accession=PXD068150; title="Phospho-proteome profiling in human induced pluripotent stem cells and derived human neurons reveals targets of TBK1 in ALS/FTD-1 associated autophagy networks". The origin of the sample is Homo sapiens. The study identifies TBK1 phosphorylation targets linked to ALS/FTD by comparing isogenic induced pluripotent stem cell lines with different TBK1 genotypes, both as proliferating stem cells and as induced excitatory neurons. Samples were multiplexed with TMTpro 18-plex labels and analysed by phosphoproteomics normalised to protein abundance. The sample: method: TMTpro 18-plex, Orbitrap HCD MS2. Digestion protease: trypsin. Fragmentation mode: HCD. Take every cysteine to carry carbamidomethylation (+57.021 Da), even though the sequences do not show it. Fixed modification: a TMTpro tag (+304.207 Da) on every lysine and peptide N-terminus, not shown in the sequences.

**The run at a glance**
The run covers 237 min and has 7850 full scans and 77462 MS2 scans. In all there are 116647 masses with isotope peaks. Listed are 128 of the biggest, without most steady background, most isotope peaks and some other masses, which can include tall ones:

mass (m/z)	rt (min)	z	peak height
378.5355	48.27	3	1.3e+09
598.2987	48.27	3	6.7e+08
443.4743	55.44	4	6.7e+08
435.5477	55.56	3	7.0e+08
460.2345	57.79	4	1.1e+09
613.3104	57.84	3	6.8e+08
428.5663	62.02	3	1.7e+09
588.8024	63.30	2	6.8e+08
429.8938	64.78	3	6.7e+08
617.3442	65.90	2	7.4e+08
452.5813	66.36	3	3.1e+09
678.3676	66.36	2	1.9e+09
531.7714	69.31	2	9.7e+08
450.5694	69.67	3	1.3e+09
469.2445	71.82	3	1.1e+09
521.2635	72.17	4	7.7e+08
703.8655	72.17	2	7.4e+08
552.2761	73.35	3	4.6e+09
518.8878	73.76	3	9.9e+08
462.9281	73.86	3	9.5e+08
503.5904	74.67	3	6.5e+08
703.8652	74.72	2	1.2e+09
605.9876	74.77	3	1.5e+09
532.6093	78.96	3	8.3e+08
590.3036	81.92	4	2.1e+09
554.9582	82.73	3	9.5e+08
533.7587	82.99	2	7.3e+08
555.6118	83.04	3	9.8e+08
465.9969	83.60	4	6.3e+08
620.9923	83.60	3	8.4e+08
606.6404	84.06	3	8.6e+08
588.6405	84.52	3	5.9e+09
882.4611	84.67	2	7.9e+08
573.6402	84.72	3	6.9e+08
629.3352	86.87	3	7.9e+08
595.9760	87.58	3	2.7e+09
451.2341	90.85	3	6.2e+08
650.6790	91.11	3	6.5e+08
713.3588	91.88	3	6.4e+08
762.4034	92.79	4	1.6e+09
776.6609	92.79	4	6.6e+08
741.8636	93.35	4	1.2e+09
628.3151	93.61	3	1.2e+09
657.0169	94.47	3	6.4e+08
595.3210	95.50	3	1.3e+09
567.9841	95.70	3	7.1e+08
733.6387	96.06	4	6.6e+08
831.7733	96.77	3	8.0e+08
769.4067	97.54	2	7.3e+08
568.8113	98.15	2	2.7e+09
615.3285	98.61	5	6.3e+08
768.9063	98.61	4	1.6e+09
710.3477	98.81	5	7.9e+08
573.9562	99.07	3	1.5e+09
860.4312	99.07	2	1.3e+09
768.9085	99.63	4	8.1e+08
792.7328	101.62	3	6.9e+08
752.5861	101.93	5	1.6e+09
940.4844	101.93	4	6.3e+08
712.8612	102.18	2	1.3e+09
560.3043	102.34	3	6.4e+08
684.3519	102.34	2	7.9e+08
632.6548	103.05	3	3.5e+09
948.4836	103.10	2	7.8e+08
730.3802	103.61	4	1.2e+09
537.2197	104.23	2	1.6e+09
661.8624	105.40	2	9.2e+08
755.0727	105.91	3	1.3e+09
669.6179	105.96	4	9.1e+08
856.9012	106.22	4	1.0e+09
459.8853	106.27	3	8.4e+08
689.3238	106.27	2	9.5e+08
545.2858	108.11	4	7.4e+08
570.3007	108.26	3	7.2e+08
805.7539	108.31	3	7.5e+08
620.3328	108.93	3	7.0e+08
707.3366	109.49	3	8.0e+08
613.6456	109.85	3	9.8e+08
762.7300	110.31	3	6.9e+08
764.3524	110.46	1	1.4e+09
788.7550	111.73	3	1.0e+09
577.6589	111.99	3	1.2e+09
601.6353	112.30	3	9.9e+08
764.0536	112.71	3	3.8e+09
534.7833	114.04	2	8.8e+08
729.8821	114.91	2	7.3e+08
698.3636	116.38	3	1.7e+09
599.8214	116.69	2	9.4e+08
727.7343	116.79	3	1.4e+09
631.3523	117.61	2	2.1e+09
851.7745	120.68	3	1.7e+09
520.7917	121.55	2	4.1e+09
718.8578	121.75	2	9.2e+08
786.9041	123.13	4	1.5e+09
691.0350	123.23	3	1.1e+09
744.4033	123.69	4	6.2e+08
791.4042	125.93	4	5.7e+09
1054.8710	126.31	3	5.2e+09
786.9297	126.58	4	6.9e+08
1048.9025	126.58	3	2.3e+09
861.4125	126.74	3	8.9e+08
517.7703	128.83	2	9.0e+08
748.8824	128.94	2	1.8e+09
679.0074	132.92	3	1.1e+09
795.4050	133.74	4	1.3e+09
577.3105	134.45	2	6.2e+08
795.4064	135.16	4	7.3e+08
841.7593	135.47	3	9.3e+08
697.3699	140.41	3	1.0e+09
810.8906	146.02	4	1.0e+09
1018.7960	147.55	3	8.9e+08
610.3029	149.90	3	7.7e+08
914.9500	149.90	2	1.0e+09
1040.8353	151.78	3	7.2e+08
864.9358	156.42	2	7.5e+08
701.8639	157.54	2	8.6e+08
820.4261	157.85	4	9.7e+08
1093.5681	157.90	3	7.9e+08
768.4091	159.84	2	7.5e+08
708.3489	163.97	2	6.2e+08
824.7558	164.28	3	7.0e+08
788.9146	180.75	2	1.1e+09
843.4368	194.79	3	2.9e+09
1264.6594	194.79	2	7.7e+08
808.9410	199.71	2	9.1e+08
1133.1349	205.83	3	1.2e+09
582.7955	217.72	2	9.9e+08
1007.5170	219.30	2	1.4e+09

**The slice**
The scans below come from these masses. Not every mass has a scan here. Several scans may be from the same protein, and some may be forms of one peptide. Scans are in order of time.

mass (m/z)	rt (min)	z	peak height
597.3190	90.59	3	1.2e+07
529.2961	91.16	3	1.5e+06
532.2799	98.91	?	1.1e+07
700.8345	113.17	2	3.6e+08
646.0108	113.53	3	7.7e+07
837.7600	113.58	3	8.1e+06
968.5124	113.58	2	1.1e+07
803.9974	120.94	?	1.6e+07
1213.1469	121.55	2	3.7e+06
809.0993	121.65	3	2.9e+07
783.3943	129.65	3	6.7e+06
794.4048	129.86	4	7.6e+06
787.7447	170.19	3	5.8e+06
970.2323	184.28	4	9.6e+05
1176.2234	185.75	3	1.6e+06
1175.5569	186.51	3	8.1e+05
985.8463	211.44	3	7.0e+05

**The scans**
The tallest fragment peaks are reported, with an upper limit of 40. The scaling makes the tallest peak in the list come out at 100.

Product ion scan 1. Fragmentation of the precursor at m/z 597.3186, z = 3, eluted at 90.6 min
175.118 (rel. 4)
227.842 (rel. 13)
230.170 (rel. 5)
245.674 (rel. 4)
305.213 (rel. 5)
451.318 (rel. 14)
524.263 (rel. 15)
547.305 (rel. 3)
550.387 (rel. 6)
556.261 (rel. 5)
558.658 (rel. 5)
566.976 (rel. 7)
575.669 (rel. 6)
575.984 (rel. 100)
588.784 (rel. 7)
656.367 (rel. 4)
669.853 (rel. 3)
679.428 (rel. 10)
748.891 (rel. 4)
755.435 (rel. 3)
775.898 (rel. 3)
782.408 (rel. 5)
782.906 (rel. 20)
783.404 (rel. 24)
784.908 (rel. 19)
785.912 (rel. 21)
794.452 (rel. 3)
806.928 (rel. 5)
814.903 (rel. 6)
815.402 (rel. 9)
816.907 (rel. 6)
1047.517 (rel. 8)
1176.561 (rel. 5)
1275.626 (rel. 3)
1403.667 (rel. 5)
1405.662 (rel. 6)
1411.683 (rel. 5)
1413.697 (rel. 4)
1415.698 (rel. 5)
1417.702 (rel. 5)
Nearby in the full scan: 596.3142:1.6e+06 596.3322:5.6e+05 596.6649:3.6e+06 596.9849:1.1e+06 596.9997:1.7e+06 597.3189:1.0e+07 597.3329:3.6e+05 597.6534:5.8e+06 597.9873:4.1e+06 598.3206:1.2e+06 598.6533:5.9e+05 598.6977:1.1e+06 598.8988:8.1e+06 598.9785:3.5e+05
Peak annotations:
mz,ion
575.98,precursor-CH4SO+++
451.32,y1
679.43,y3
1047.52,b6-CH4SO
550.39,y2
1176.56,b7-CH4SO
556.26,b6++
305.21,tag ion
669.85,y8++
1275.63,b8-CH4SO
794.45,y4
ID: M(ox)REVCDEVK (probable)

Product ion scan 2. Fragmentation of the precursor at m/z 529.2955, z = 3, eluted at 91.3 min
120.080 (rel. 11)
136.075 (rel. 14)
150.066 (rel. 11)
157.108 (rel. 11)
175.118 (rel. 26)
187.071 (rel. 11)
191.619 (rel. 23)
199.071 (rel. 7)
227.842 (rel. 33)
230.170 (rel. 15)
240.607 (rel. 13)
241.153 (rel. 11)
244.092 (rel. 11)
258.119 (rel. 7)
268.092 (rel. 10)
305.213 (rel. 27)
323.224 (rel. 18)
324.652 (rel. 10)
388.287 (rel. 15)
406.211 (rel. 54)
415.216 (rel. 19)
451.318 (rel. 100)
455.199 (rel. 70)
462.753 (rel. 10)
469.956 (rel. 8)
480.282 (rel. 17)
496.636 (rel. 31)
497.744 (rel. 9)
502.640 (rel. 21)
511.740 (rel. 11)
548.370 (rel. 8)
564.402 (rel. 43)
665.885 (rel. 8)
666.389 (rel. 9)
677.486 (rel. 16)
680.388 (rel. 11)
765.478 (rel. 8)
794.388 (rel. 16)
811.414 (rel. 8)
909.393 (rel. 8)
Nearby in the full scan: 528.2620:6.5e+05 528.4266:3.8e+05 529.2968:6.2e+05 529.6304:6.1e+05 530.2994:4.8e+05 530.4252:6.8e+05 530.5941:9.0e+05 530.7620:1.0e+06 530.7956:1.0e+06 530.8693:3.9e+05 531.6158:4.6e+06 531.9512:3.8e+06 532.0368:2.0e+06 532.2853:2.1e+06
Peak annotations:
mz,ion
451.32,y1
564.40,y2
305.21,tag ion
677.49,y3
909.39,b5
ID: ECEADLLK (uncertain)

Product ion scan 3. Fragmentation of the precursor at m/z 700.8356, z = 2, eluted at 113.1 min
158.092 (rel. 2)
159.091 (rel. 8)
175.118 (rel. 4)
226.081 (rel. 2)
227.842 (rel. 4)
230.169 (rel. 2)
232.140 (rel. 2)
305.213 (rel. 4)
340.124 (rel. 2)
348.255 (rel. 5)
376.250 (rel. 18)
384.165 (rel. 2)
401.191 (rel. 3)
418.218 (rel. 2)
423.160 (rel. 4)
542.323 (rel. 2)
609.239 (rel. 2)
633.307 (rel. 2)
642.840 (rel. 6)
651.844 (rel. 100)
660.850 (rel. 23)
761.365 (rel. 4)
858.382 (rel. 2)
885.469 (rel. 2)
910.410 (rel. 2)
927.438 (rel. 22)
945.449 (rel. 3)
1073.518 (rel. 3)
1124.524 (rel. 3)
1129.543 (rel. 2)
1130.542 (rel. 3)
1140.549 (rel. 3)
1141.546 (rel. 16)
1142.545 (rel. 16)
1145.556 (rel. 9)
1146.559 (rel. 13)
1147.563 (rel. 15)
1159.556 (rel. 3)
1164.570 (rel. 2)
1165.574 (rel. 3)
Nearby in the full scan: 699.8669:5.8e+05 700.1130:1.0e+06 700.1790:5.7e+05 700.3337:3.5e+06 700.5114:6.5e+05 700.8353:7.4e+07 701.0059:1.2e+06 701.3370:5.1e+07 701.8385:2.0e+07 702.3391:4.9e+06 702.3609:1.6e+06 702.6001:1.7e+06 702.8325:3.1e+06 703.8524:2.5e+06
Peak annotations:
mz,ion
651.84,precursor-H3PO4++
927.44,y9-H3PO4
376.25,b1
159.09,imm(W)
348.26,a1
175.12,y1
761.37,y7
305.21,tag ion
401.19,y3-NH3
633.31,y6
885.47,b7-H3PO4
158.09,y1-NH3
418.22,y3
542.32,b3-H3PO4
232.14,y2
ID: APS(ph)QGGTWGR (secure)

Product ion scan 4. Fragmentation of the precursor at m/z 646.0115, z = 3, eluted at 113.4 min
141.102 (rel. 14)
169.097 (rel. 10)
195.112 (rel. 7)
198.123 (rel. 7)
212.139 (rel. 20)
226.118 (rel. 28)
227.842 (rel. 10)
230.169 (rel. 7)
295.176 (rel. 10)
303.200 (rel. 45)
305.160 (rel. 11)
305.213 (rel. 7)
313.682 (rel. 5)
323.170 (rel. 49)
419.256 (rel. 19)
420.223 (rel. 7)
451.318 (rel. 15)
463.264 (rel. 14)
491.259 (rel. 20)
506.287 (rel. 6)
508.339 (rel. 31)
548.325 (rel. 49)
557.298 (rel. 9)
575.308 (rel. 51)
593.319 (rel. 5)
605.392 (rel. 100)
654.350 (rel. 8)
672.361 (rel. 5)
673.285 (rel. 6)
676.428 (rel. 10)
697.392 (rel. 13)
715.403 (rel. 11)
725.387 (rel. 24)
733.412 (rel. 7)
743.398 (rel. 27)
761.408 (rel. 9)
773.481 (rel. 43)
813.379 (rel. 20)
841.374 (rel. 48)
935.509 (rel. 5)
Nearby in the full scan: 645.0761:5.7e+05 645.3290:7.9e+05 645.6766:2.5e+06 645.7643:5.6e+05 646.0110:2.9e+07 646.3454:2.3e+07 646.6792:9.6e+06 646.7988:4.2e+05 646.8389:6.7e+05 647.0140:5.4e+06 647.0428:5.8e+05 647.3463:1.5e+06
Peak annotations:
mz,ion
605.39,y3
575.31,b3-H3PO4
323.17,int. PPQ
548.33,y8++
841.37,b5
303.20,y3++
773.48,y5
508.34,y2
226.12,int. PQ
743.40,b5-H3PO4
813.38,a5
491.26,int. PAPPQ
419.26,b1
451.32,y1
141.10,int. PA-CO
169.10,int. PA
676.43,y4
305.21,tag ion
195.11,int. PP
420.22,int. PPQP
198.12,int. PQ-CO
506.29,b2
673.29,b3
672.36,b4-H3PO4
ID: NSS(ph)PAPPQPAPGK (secure)

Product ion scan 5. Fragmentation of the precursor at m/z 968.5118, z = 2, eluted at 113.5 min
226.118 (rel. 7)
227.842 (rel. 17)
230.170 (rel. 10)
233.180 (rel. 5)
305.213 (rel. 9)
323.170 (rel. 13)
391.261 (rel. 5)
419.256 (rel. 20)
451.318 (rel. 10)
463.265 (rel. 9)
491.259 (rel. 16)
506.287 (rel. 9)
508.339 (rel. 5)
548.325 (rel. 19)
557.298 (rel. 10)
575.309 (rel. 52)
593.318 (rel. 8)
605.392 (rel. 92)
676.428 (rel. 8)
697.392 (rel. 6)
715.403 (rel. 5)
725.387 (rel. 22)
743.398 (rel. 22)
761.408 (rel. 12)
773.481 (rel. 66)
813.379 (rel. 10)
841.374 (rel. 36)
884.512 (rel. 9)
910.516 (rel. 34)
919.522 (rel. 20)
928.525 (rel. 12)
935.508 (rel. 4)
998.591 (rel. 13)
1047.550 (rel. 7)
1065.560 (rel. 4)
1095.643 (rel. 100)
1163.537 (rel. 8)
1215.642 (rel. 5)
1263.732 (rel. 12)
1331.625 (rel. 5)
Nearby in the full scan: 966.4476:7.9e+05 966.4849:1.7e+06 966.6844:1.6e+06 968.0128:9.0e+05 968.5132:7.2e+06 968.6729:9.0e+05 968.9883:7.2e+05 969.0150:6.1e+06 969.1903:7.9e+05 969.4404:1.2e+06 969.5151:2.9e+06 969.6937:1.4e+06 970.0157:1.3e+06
The same neutral mass as scan 4, at another charge and at about the same time. The peaks in common include that scan's b2, b5, y1, y2, y3, y4, y5 and y8++.
Peak annotations:
mz,ion
1095.64,y8
605.39,y3
773.48,y5
575.31,b3-H3PO4
841.37,b5
743.40,b5-H3PO4
919.52,precursor-H3PO4++
419.26,b1
548.33,y8++
491.26,int. PAPPQ
323.17,int. PPQ
998.59,y7
1263.73,y10
813.38,a5
451.32,y1
884.51,y6-NH3
305.21,tag ion
506.29,b2
1163.54,b8
676.43,y4
226.12,int. PQ
1331.63,b10
391.26,a1
508.34,y2
1065.56,b8-H3PO4
ID: NSS(ph)PAPPQPAPGK (secure)

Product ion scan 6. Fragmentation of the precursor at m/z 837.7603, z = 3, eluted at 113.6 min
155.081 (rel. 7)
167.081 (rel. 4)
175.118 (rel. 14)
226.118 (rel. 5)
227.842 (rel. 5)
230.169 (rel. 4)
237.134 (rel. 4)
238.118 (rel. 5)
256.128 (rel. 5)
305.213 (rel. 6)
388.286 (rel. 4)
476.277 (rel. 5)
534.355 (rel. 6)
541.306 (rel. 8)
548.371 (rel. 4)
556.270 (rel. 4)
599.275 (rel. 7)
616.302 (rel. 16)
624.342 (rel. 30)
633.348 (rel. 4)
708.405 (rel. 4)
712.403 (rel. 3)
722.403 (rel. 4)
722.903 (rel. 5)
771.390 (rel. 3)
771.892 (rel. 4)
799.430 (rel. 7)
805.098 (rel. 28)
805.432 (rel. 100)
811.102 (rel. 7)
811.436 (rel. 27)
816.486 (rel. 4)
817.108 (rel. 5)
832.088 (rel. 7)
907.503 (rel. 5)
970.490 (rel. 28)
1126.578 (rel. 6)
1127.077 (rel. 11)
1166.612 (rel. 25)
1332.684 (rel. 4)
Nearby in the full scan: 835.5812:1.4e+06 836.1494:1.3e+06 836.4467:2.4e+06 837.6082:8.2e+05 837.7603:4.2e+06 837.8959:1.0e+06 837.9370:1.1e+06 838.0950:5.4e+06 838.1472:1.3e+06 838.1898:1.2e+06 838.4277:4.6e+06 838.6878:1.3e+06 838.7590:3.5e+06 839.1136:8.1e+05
Peak annotations:
mz,ion
624.34,b10-H3PO4++
805.10,precursor-H3PO4+++
970.49,y10
1166.61,y12
616.30,y6
175.12,y1
541.31,b8++
155.08,int. PG
832.09,precursor-NH3+++
599.28,y6-NH3
305.21,tag ion
476.28,b2
722.90,b12-H3PO4++ iso1
256.13,int. APS
238.12,int. APS-H2O
226.12,int. PGA
1332.68,y14-H3PO4
722.40,b12-H3PO4++
771.89,b12++ iso1
771.39,b12++
712.40,b4-NH3
ID: GNPRPAPSPS(ph)PVPGTVPGASER (probable)

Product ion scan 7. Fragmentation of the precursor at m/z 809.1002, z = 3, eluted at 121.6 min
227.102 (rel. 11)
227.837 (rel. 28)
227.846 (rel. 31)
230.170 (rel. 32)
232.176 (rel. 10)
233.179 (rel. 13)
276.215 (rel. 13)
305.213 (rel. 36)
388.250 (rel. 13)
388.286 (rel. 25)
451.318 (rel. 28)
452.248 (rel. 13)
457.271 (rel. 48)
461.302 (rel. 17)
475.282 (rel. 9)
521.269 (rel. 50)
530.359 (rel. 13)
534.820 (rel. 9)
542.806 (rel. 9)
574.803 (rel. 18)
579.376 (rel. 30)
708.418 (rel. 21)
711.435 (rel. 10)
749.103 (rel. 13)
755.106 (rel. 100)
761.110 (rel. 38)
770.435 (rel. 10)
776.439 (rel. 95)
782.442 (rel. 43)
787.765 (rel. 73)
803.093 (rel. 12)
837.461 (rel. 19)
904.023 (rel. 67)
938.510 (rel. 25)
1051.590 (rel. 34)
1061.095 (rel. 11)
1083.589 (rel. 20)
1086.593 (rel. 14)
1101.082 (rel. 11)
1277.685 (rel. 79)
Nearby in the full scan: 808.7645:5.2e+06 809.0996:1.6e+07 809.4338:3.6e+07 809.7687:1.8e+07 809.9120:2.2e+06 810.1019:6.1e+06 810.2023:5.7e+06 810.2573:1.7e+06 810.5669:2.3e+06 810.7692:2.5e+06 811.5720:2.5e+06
Peak annotations:
mz,ion
776.44,precursor-H3PO4+++
1277.69,y8
787.77,precursor-CH4SO+++
904.02,y10++
521.27,b2-H3PO4
305.21,tag ion
1051.59,y6
579.38,y2
451.32,y1
938.51,y5
708.42,y3
837.46,y4
574.80,b4++
452.25,b1
530.36,int. PK
803.09,precursor-H2O+++
227.10,int. PE
ID: M(ox)S(ph)PKPELTEEQK (secure)

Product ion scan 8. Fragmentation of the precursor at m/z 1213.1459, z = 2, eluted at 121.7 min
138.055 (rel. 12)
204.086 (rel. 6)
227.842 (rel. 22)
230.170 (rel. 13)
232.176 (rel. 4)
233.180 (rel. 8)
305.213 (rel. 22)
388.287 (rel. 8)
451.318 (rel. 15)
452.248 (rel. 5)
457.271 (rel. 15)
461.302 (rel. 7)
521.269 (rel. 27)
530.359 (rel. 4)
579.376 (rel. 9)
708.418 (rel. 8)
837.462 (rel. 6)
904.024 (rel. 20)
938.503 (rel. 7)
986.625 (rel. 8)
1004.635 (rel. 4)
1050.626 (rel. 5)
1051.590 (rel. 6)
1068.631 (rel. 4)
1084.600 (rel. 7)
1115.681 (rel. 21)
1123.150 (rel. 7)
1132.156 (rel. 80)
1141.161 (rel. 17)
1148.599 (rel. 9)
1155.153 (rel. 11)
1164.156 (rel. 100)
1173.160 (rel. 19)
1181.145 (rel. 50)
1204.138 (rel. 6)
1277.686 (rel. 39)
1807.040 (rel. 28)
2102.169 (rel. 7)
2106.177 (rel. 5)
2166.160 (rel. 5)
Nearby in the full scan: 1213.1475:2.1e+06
Same neutral mass as scan 7, in a different charge state and at about the same time. Recurring here: scan 7's y1, y2, y3, y4, y5, y6, y8 and y10++.
Peak annotations:
mz,ion
1164.16,precursor-H3PO4++
1181.15,precursor-CH4SO++
1277.69,y8
1807.04,y10
521.27,b2-H3PO4
305.21,tag ion
904.02,y10++
451.32,y1
579.38,y2
1148.60,b4
708.42,y3
938.50,y5
1084.60,b4-CH4SO
1204.14,precursor-H2O++
837.46,y4
1051.59,y6
452.25,b1
1050.63,b4-H3PO4
530.36,int. PK
ID: M(ox)S(ph)PKPELTEEQK (secure)

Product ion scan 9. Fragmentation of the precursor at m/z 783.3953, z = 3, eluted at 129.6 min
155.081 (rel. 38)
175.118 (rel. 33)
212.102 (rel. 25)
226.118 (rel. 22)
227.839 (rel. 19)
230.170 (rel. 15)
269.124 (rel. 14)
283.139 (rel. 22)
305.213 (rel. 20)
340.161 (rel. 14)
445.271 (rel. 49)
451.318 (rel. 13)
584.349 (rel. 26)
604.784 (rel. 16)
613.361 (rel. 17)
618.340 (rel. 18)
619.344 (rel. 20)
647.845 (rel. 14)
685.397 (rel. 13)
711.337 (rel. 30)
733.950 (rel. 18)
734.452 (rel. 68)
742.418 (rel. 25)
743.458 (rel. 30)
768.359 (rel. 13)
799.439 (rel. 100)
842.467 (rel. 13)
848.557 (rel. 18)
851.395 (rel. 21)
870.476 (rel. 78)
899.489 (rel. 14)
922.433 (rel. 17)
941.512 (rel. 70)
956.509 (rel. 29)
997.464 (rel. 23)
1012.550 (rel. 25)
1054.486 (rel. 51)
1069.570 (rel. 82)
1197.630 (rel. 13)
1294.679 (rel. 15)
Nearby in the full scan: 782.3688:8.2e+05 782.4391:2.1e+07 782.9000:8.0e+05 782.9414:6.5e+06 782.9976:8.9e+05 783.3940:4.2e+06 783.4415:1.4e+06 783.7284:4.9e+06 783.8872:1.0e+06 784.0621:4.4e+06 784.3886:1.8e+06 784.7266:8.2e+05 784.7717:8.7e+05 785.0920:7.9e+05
Peak annotations:
mz,ion
799.44,y9
1069.57,y13
870.48,y10
941.51,y11
1054.49,b9
445.27,b2-H3PO4
155.08,int. GP
175.12,y1
711.34,b4
956.51,b9-H3PO4
584.35,y6
742.42,y8
1012.55,y12
212.10,int. GGP
997.46,b8
283.14,int. AGGP
226.12,int. PAG
851.40,b6-H2O
305.21,tag ion
922.43,b7-H2O
613.36,b4-H3PO4
1294.68,y16
899.49,b8-H3PO4
269.12,int. GGPG
647.85,y16++
768.36,b5
842.47,b7-H3PO4
685.40,y7
1197.63,y15
ID: AS(ph)PAGTAGGPGAGAAAGGTGPLAAR (secure)

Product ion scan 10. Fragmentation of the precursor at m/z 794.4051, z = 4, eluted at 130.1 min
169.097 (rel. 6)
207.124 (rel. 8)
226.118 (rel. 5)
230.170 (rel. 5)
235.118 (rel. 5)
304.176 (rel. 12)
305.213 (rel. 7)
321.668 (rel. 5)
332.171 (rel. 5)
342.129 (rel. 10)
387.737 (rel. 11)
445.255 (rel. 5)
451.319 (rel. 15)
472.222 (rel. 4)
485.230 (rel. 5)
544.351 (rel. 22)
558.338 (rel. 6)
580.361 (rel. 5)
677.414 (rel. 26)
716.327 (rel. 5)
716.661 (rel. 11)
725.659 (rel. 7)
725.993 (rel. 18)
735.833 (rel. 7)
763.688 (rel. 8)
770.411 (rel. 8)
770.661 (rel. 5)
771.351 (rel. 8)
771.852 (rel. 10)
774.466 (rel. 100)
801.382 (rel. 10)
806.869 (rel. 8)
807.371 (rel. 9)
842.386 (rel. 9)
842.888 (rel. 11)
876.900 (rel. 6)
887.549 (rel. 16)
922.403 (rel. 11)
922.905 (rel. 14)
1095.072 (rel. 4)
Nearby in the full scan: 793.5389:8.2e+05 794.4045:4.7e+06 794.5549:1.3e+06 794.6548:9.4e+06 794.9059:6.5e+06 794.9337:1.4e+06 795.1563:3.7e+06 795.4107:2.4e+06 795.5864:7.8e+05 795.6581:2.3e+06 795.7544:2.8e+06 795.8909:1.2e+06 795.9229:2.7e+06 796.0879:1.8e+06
Peak annotations:
mz,ion
774.47,y4
677.41,y3
544.35,b2-H3PO4
887.55,y5
451.32,y1
922.91,b13++ iso1
922.40,b13++
387.74,y4++
842.89,b12++ iso1
771.85,b10++ iso1
807.37,b11++ iso1
842.39,b12++
771.35,b10++
207.12,int. PH-CO
806.87,b11++
735.83,b9++
725.66,b16+++
305.21,tag ion
558.34,int. PPHIL
332.17,int. PPH
235.12,int. PH
580.36,y2
226.12,int. PQ
445.26,int. PPHI
321.67,b2++
485.23,b5-H2O++
ID: RT(ph)PTM(ox)PQEEAAACPPHILPPEK (probable)

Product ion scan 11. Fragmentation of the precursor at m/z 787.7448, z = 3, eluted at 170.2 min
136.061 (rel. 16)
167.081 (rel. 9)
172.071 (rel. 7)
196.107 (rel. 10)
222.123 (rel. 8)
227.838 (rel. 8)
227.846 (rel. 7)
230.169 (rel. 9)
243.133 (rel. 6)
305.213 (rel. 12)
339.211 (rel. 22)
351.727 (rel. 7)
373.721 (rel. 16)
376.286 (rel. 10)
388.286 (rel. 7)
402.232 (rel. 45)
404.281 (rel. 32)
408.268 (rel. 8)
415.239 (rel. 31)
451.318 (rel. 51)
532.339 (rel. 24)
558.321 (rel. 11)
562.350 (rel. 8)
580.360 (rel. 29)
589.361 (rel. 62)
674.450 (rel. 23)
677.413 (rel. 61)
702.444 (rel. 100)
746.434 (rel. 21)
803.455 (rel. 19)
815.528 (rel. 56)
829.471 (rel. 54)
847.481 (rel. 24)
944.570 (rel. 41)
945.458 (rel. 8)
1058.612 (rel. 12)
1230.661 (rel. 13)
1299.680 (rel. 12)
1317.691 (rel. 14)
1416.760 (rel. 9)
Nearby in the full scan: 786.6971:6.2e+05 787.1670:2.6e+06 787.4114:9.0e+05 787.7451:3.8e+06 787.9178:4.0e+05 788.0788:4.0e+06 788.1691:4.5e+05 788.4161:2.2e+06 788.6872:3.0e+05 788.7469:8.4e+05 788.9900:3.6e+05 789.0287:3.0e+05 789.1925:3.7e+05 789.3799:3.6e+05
Peak annotations:
mz,ion
702.44,b4
589.36,b3
677.41,y3
815.53,b5
451.32,y1
944.57,b6
404.28,b1
580.36,y2
532.34,b2
847.48,y5-H3PO4
674.45,a4
339.21,y3++
746.43,y4-H3PO4
373.72,y4-H3PO4++
1317.69,b10
1230.66,b9
305.21,tag ion
1299.68,b10-H2O
1058.61,b7
376.29,a1
1416.76,b11
945.46,y5
562.35,y2-H2O
172.07,int. NG
243.13,int. LE
ID: VQGLLENGDSVTS(ph)PEK (secure)

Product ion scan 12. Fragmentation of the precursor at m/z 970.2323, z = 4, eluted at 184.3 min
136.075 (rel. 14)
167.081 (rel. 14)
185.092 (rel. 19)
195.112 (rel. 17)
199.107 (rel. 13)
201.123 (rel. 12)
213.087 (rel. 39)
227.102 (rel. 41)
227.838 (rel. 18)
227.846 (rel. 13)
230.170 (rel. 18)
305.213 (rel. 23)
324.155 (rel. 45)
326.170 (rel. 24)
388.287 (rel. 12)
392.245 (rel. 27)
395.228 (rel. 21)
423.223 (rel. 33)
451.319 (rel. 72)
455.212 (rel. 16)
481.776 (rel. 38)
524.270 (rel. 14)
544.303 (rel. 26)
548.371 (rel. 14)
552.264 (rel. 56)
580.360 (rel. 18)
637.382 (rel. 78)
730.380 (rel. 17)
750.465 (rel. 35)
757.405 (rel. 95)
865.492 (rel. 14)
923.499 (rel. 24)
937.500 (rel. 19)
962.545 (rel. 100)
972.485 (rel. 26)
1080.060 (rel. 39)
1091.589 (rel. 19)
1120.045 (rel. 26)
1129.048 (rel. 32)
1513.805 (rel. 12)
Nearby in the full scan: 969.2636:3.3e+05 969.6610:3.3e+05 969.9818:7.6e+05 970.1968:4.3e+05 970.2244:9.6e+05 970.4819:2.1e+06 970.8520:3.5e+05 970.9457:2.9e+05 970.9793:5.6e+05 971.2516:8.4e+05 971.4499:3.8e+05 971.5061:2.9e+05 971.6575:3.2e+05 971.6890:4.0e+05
Peak annotations: -
ID: no reliable match

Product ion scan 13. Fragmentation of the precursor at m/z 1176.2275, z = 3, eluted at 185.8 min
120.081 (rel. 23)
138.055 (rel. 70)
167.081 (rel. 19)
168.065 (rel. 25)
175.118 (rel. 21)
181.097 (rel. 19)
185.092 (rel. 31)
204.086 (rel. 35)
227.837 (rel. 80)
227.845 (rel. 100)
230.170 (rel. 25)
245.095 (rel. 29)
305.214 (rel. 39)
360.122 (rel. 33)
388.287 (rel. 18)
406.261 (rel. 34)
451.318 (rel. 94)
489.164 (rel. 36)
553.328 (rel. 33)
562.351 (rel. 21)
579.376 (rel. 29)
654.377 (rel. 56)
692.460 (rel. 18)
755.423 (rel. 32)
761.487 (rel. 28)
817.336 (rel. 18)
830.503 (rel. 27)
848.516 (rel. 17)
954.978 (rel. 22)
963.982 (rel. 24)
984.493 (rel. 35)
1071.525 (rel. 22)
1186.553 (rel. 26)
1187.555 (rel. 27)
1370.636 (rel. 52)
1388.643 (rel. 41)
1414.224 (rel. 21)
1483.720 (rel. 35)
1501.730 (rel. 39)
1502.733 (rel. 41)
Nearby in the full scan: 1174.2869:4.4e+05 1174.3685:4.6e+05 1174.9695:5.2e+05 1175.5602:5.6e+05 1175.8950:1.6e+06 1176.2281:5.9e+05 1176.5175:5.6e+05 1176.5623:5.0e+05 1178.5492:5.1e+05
Peak annotations:
mz,ion
451.32,y1
654.38,b3
1370.64,b10-H2O
1388.64,b10
1502.73,b11 iso1
305.21,tag ion
1501.73,b11
489.16,int. PM(ox)DE
1483.72,b11-H2O
984.49,b6
406.26,b1
553.33,b2
360.12,int. PM(ox)D
755.42,b4
579.38,y2
245.10,int. PM(ox)
761.49,y4-H3PO4
1187.56,b8 iso1
1186.55,b8
120.08,imm(F)
1071.53,b7
562.35,y2-NH3
692.46,y3
848.52,y5-H3PO4
ID: TFTTNDSDTTIPM(ox)DESLQFNSS(ph)LQK isolated at M+2 (probable); TFTTNDSDTTIPM(ox)DESLQFNS(ph)SLQK isolated at M+2 (outside chance)
Positional isomers that this scan does not fully resolve.

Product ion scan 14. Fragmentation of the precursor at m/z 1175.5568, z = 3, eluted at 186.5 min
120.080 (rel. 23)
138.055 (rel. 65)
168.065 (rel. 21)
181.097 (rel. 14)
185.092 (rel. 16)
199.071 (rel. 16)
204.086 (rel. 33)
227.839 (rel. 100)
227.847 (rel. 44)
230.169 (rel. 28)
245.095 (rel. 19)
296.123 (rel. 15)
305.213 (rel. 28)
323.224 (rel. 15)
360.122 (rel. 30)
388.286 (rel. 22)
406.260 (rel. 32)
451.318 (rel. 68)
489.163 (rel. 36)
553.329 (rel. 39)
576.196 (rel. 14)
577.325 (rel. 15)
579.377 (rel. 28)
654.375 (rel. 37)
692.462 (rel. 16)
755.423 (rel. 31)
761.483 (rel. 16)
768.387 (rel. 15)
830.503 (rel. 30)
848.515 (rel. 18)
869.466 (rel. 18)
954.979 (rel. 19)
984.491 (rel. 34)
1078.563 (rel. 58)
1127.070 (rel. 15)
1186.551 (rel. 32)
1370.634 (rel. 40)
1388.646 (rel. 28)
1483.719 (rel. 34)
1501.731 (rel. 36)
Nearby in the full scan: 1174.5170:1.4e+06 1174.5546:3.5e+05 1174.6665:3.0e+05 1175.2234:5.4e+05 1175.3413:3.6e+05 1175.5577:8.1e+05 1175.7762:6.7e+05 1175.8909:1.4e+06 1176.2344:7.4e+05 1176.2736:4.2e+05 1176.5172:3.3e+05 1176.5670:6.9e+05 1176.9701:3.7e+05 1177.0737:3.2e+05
Peak annotations:
mz,ion
451.32,y1
1370.63,b10-H2O
553.33,b2
654.38,b3
1501.73,b11
489.16,int. PM(ox)DE
984.49,b6
1483.72,b11-H2O
1186.55,b8
406.26,b1
755.42,b4
360.12,int. PM(ox)D
579.38,y2
305.21,tag ion
1388.65,b10
120.08,imm(F)
245.10,int. PM(ox)
869.47,b5
848.52,y5-H3PO4
692.46,y3
761.48,y4-H3PO4
768.39,y10++
576.20,int. PM(ox)DES
ID: TFTTNDSDTTIPM(ox)DESLQFNSS(ph)LQK (probable)

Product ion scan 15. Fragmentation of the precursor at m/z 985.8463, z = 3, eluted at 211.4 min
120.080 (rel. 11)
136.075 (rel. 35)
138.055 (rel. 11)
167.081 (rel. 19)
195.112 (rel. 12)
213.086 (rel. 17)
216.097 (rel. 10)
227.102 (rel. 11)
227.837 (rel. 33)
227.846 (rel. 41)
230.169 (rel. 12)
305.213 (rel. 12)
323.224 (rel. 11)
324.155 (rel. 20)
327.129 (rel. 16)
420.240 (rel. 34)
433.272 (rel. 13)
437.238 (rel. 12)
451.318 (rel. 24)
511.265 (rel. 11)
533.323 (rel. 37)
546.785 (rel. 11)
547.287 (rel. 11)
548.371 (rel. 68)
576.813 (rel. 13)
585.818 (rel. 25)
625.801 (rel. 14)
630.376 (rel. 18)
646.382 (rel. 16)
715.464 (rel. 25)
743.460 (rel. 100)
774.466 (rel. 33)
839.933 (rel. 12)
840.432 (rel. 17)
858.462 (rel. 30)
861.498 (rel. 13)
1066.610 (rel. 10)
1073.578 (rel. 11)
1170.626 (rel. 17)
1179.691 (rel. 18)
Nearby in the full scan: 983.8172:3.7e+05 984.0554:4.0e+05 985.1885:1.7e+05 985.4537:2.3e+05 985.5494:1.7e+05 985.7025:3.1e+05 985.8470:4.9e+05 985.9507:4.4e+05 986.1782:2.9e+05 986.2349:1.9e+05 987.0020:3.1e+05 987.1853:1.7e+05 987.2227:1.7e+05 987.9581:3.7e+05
Peak annotations:
mz,ion
743.46,b4
548.37,y2
533.32,b2
420.24,b1
774.47,y4
715.46,a4
585.82,y8++
451.32,y1
324.16,int. PPE
1179.69,b8
630.38,b3
840.43,y14-H3PO4++ iso1
1170.63,y8
213.09,int. PD
327.13,int. PGGD
861.50,y5
576.81,y8-H2O++
839.93,y14-H3PO4++
305.21,tag ion
195.11,int. PP
437.24,int. LPPE
1073.58,y7
227.10,int. PE
1066.61,b7
ID: DLPLPPELPGGDLS(ph)PPDSPEPK (secure)

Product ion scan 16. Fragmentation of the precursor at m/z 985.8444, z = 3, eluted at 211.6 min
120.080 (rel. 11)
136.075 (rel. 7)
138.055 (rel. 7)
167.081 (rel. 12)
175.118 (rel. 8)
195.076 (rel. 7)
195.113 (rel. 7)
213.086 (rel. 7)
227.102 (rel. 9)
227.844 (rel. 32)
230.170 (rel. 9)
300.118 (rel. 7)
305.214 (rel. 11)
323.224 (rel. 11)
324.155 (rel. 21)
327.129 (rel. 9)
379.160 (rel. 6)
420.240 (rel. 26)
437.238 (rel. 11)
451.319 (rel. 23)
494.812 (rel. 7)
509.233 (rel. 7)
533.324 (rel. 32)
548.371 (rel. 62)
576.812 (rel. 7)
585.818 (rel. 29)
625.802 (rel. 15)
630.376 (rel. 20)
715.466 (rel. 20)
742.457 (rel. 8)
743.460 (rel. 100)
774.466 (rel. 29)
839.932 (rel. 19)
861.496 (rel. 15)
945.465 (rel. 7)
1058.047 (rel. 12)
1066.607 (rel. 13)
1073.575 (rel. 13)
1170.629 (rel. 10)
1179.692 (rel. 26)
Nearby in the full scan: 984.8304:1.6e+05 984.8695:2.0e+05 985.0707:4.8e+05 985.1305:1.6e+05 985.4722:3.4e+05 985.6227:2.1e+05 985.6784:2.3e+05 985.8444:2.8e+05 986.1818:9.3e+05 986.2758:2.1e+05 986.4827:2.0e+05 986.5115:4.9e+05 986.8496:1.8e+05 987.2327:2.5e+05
The same precursor as scan 15 and at about the same time. Shared peaks include scan 15's b8, y1, y2, y4, y5, y7, y8 and y8++.
Peak annotations:
mz,ion
743.46,b4
548.37,y2
533.32,b2
585.82,y8++
774.47,y4
1179.69,b8
420.24,b1
451.32,y1
324.16,int. PPE
715.47,a4
630.38,b3
839.93,y14-H3PO4++
861.50,y5
1073.58,y7
1066.61,b7
1058.05,y18-H3PO4++
305.21,tag ion
437.24,int. LPPE
1170.63,y8
327.13,int. PGGD
227.10,int. PE
576.81,y8-H2O++
195.11,int. PP
945.47,y15++
213.09,int. PD
300.12,int. PDS
ID: DLPLPPELPGGDLS(ph)PPDSPEPK (secure)

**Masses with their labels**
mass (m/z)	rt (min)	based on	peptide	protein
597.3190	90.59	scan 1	M(ox)REVCDEVK	SHMT2
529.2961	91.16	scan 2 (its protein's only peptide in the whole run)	ECEADLLK (uncertain)	DNAH11, if the peptide is right (rests on one peptide)
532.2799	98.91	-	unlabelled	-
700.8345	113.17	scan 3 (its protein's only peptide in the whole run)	APS(ph)QGGTWGR	KLRG2 (rests on one peptide)
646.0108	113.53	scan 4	NSS(ph)PAPPQPAPGK	CDK12
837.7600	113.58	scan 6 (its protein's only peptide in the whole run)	GNPRPAPSPS(ph)PVPGTVPGASER	SLC7A10 (rests on one peptide)
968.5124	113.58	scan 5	NSS(ph)PAPPQPAPGK	CDK12
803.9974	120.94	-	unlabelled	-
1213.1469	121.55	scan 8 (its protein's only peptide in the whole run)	M(ox)S(ph)PKPELTEEQK	CETN2 (rests on one peptide)
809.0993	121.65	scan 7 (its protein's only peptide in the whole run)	M(ox)S(ph)PKPELTEEQK	CETN2 (rests on one peptide)
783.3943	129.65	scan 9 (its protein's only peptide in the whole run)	AS(ph)PAGTAGGPGAGAAAGGTGPLAAR	TAF10 (rests on one peptide)
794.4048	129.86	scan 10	RT(ph)PTM(ox)PQEEAAACPPHILPPEK	CDK12
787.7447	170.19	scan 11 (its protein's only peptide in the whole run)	VQGLLENGDSVTS(ph)PEK	KDM5C (rests on one peptide)
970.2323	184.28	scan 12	unlabelled	-
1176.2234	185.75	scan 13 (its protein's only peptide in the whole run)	TFTTNDSDTTIPM(ox)DESLQFNSS(ph)LQK isolated at M+2 (site uncertain)	GOSR2 (rests on one peptide)
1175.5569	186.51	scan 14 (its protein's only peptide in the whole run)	TFTTNDSDTTIPM(ox)DESLQFNSS(ph)LQK	GOSR2 (rests on one peptide)
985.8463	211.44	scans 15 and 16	DLPLPPELPGGDLS(ph)PPDSPEPK	CDK12

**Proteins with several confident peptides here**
- Scans 4, 5, 10, 15 and 16: 3 peptides of Cyclin-dependent kinase 12 (CDK12, Q9NYV4). These scans cover residues 668-689, 1081-1093 and 1243-1264 of its 1490 residues.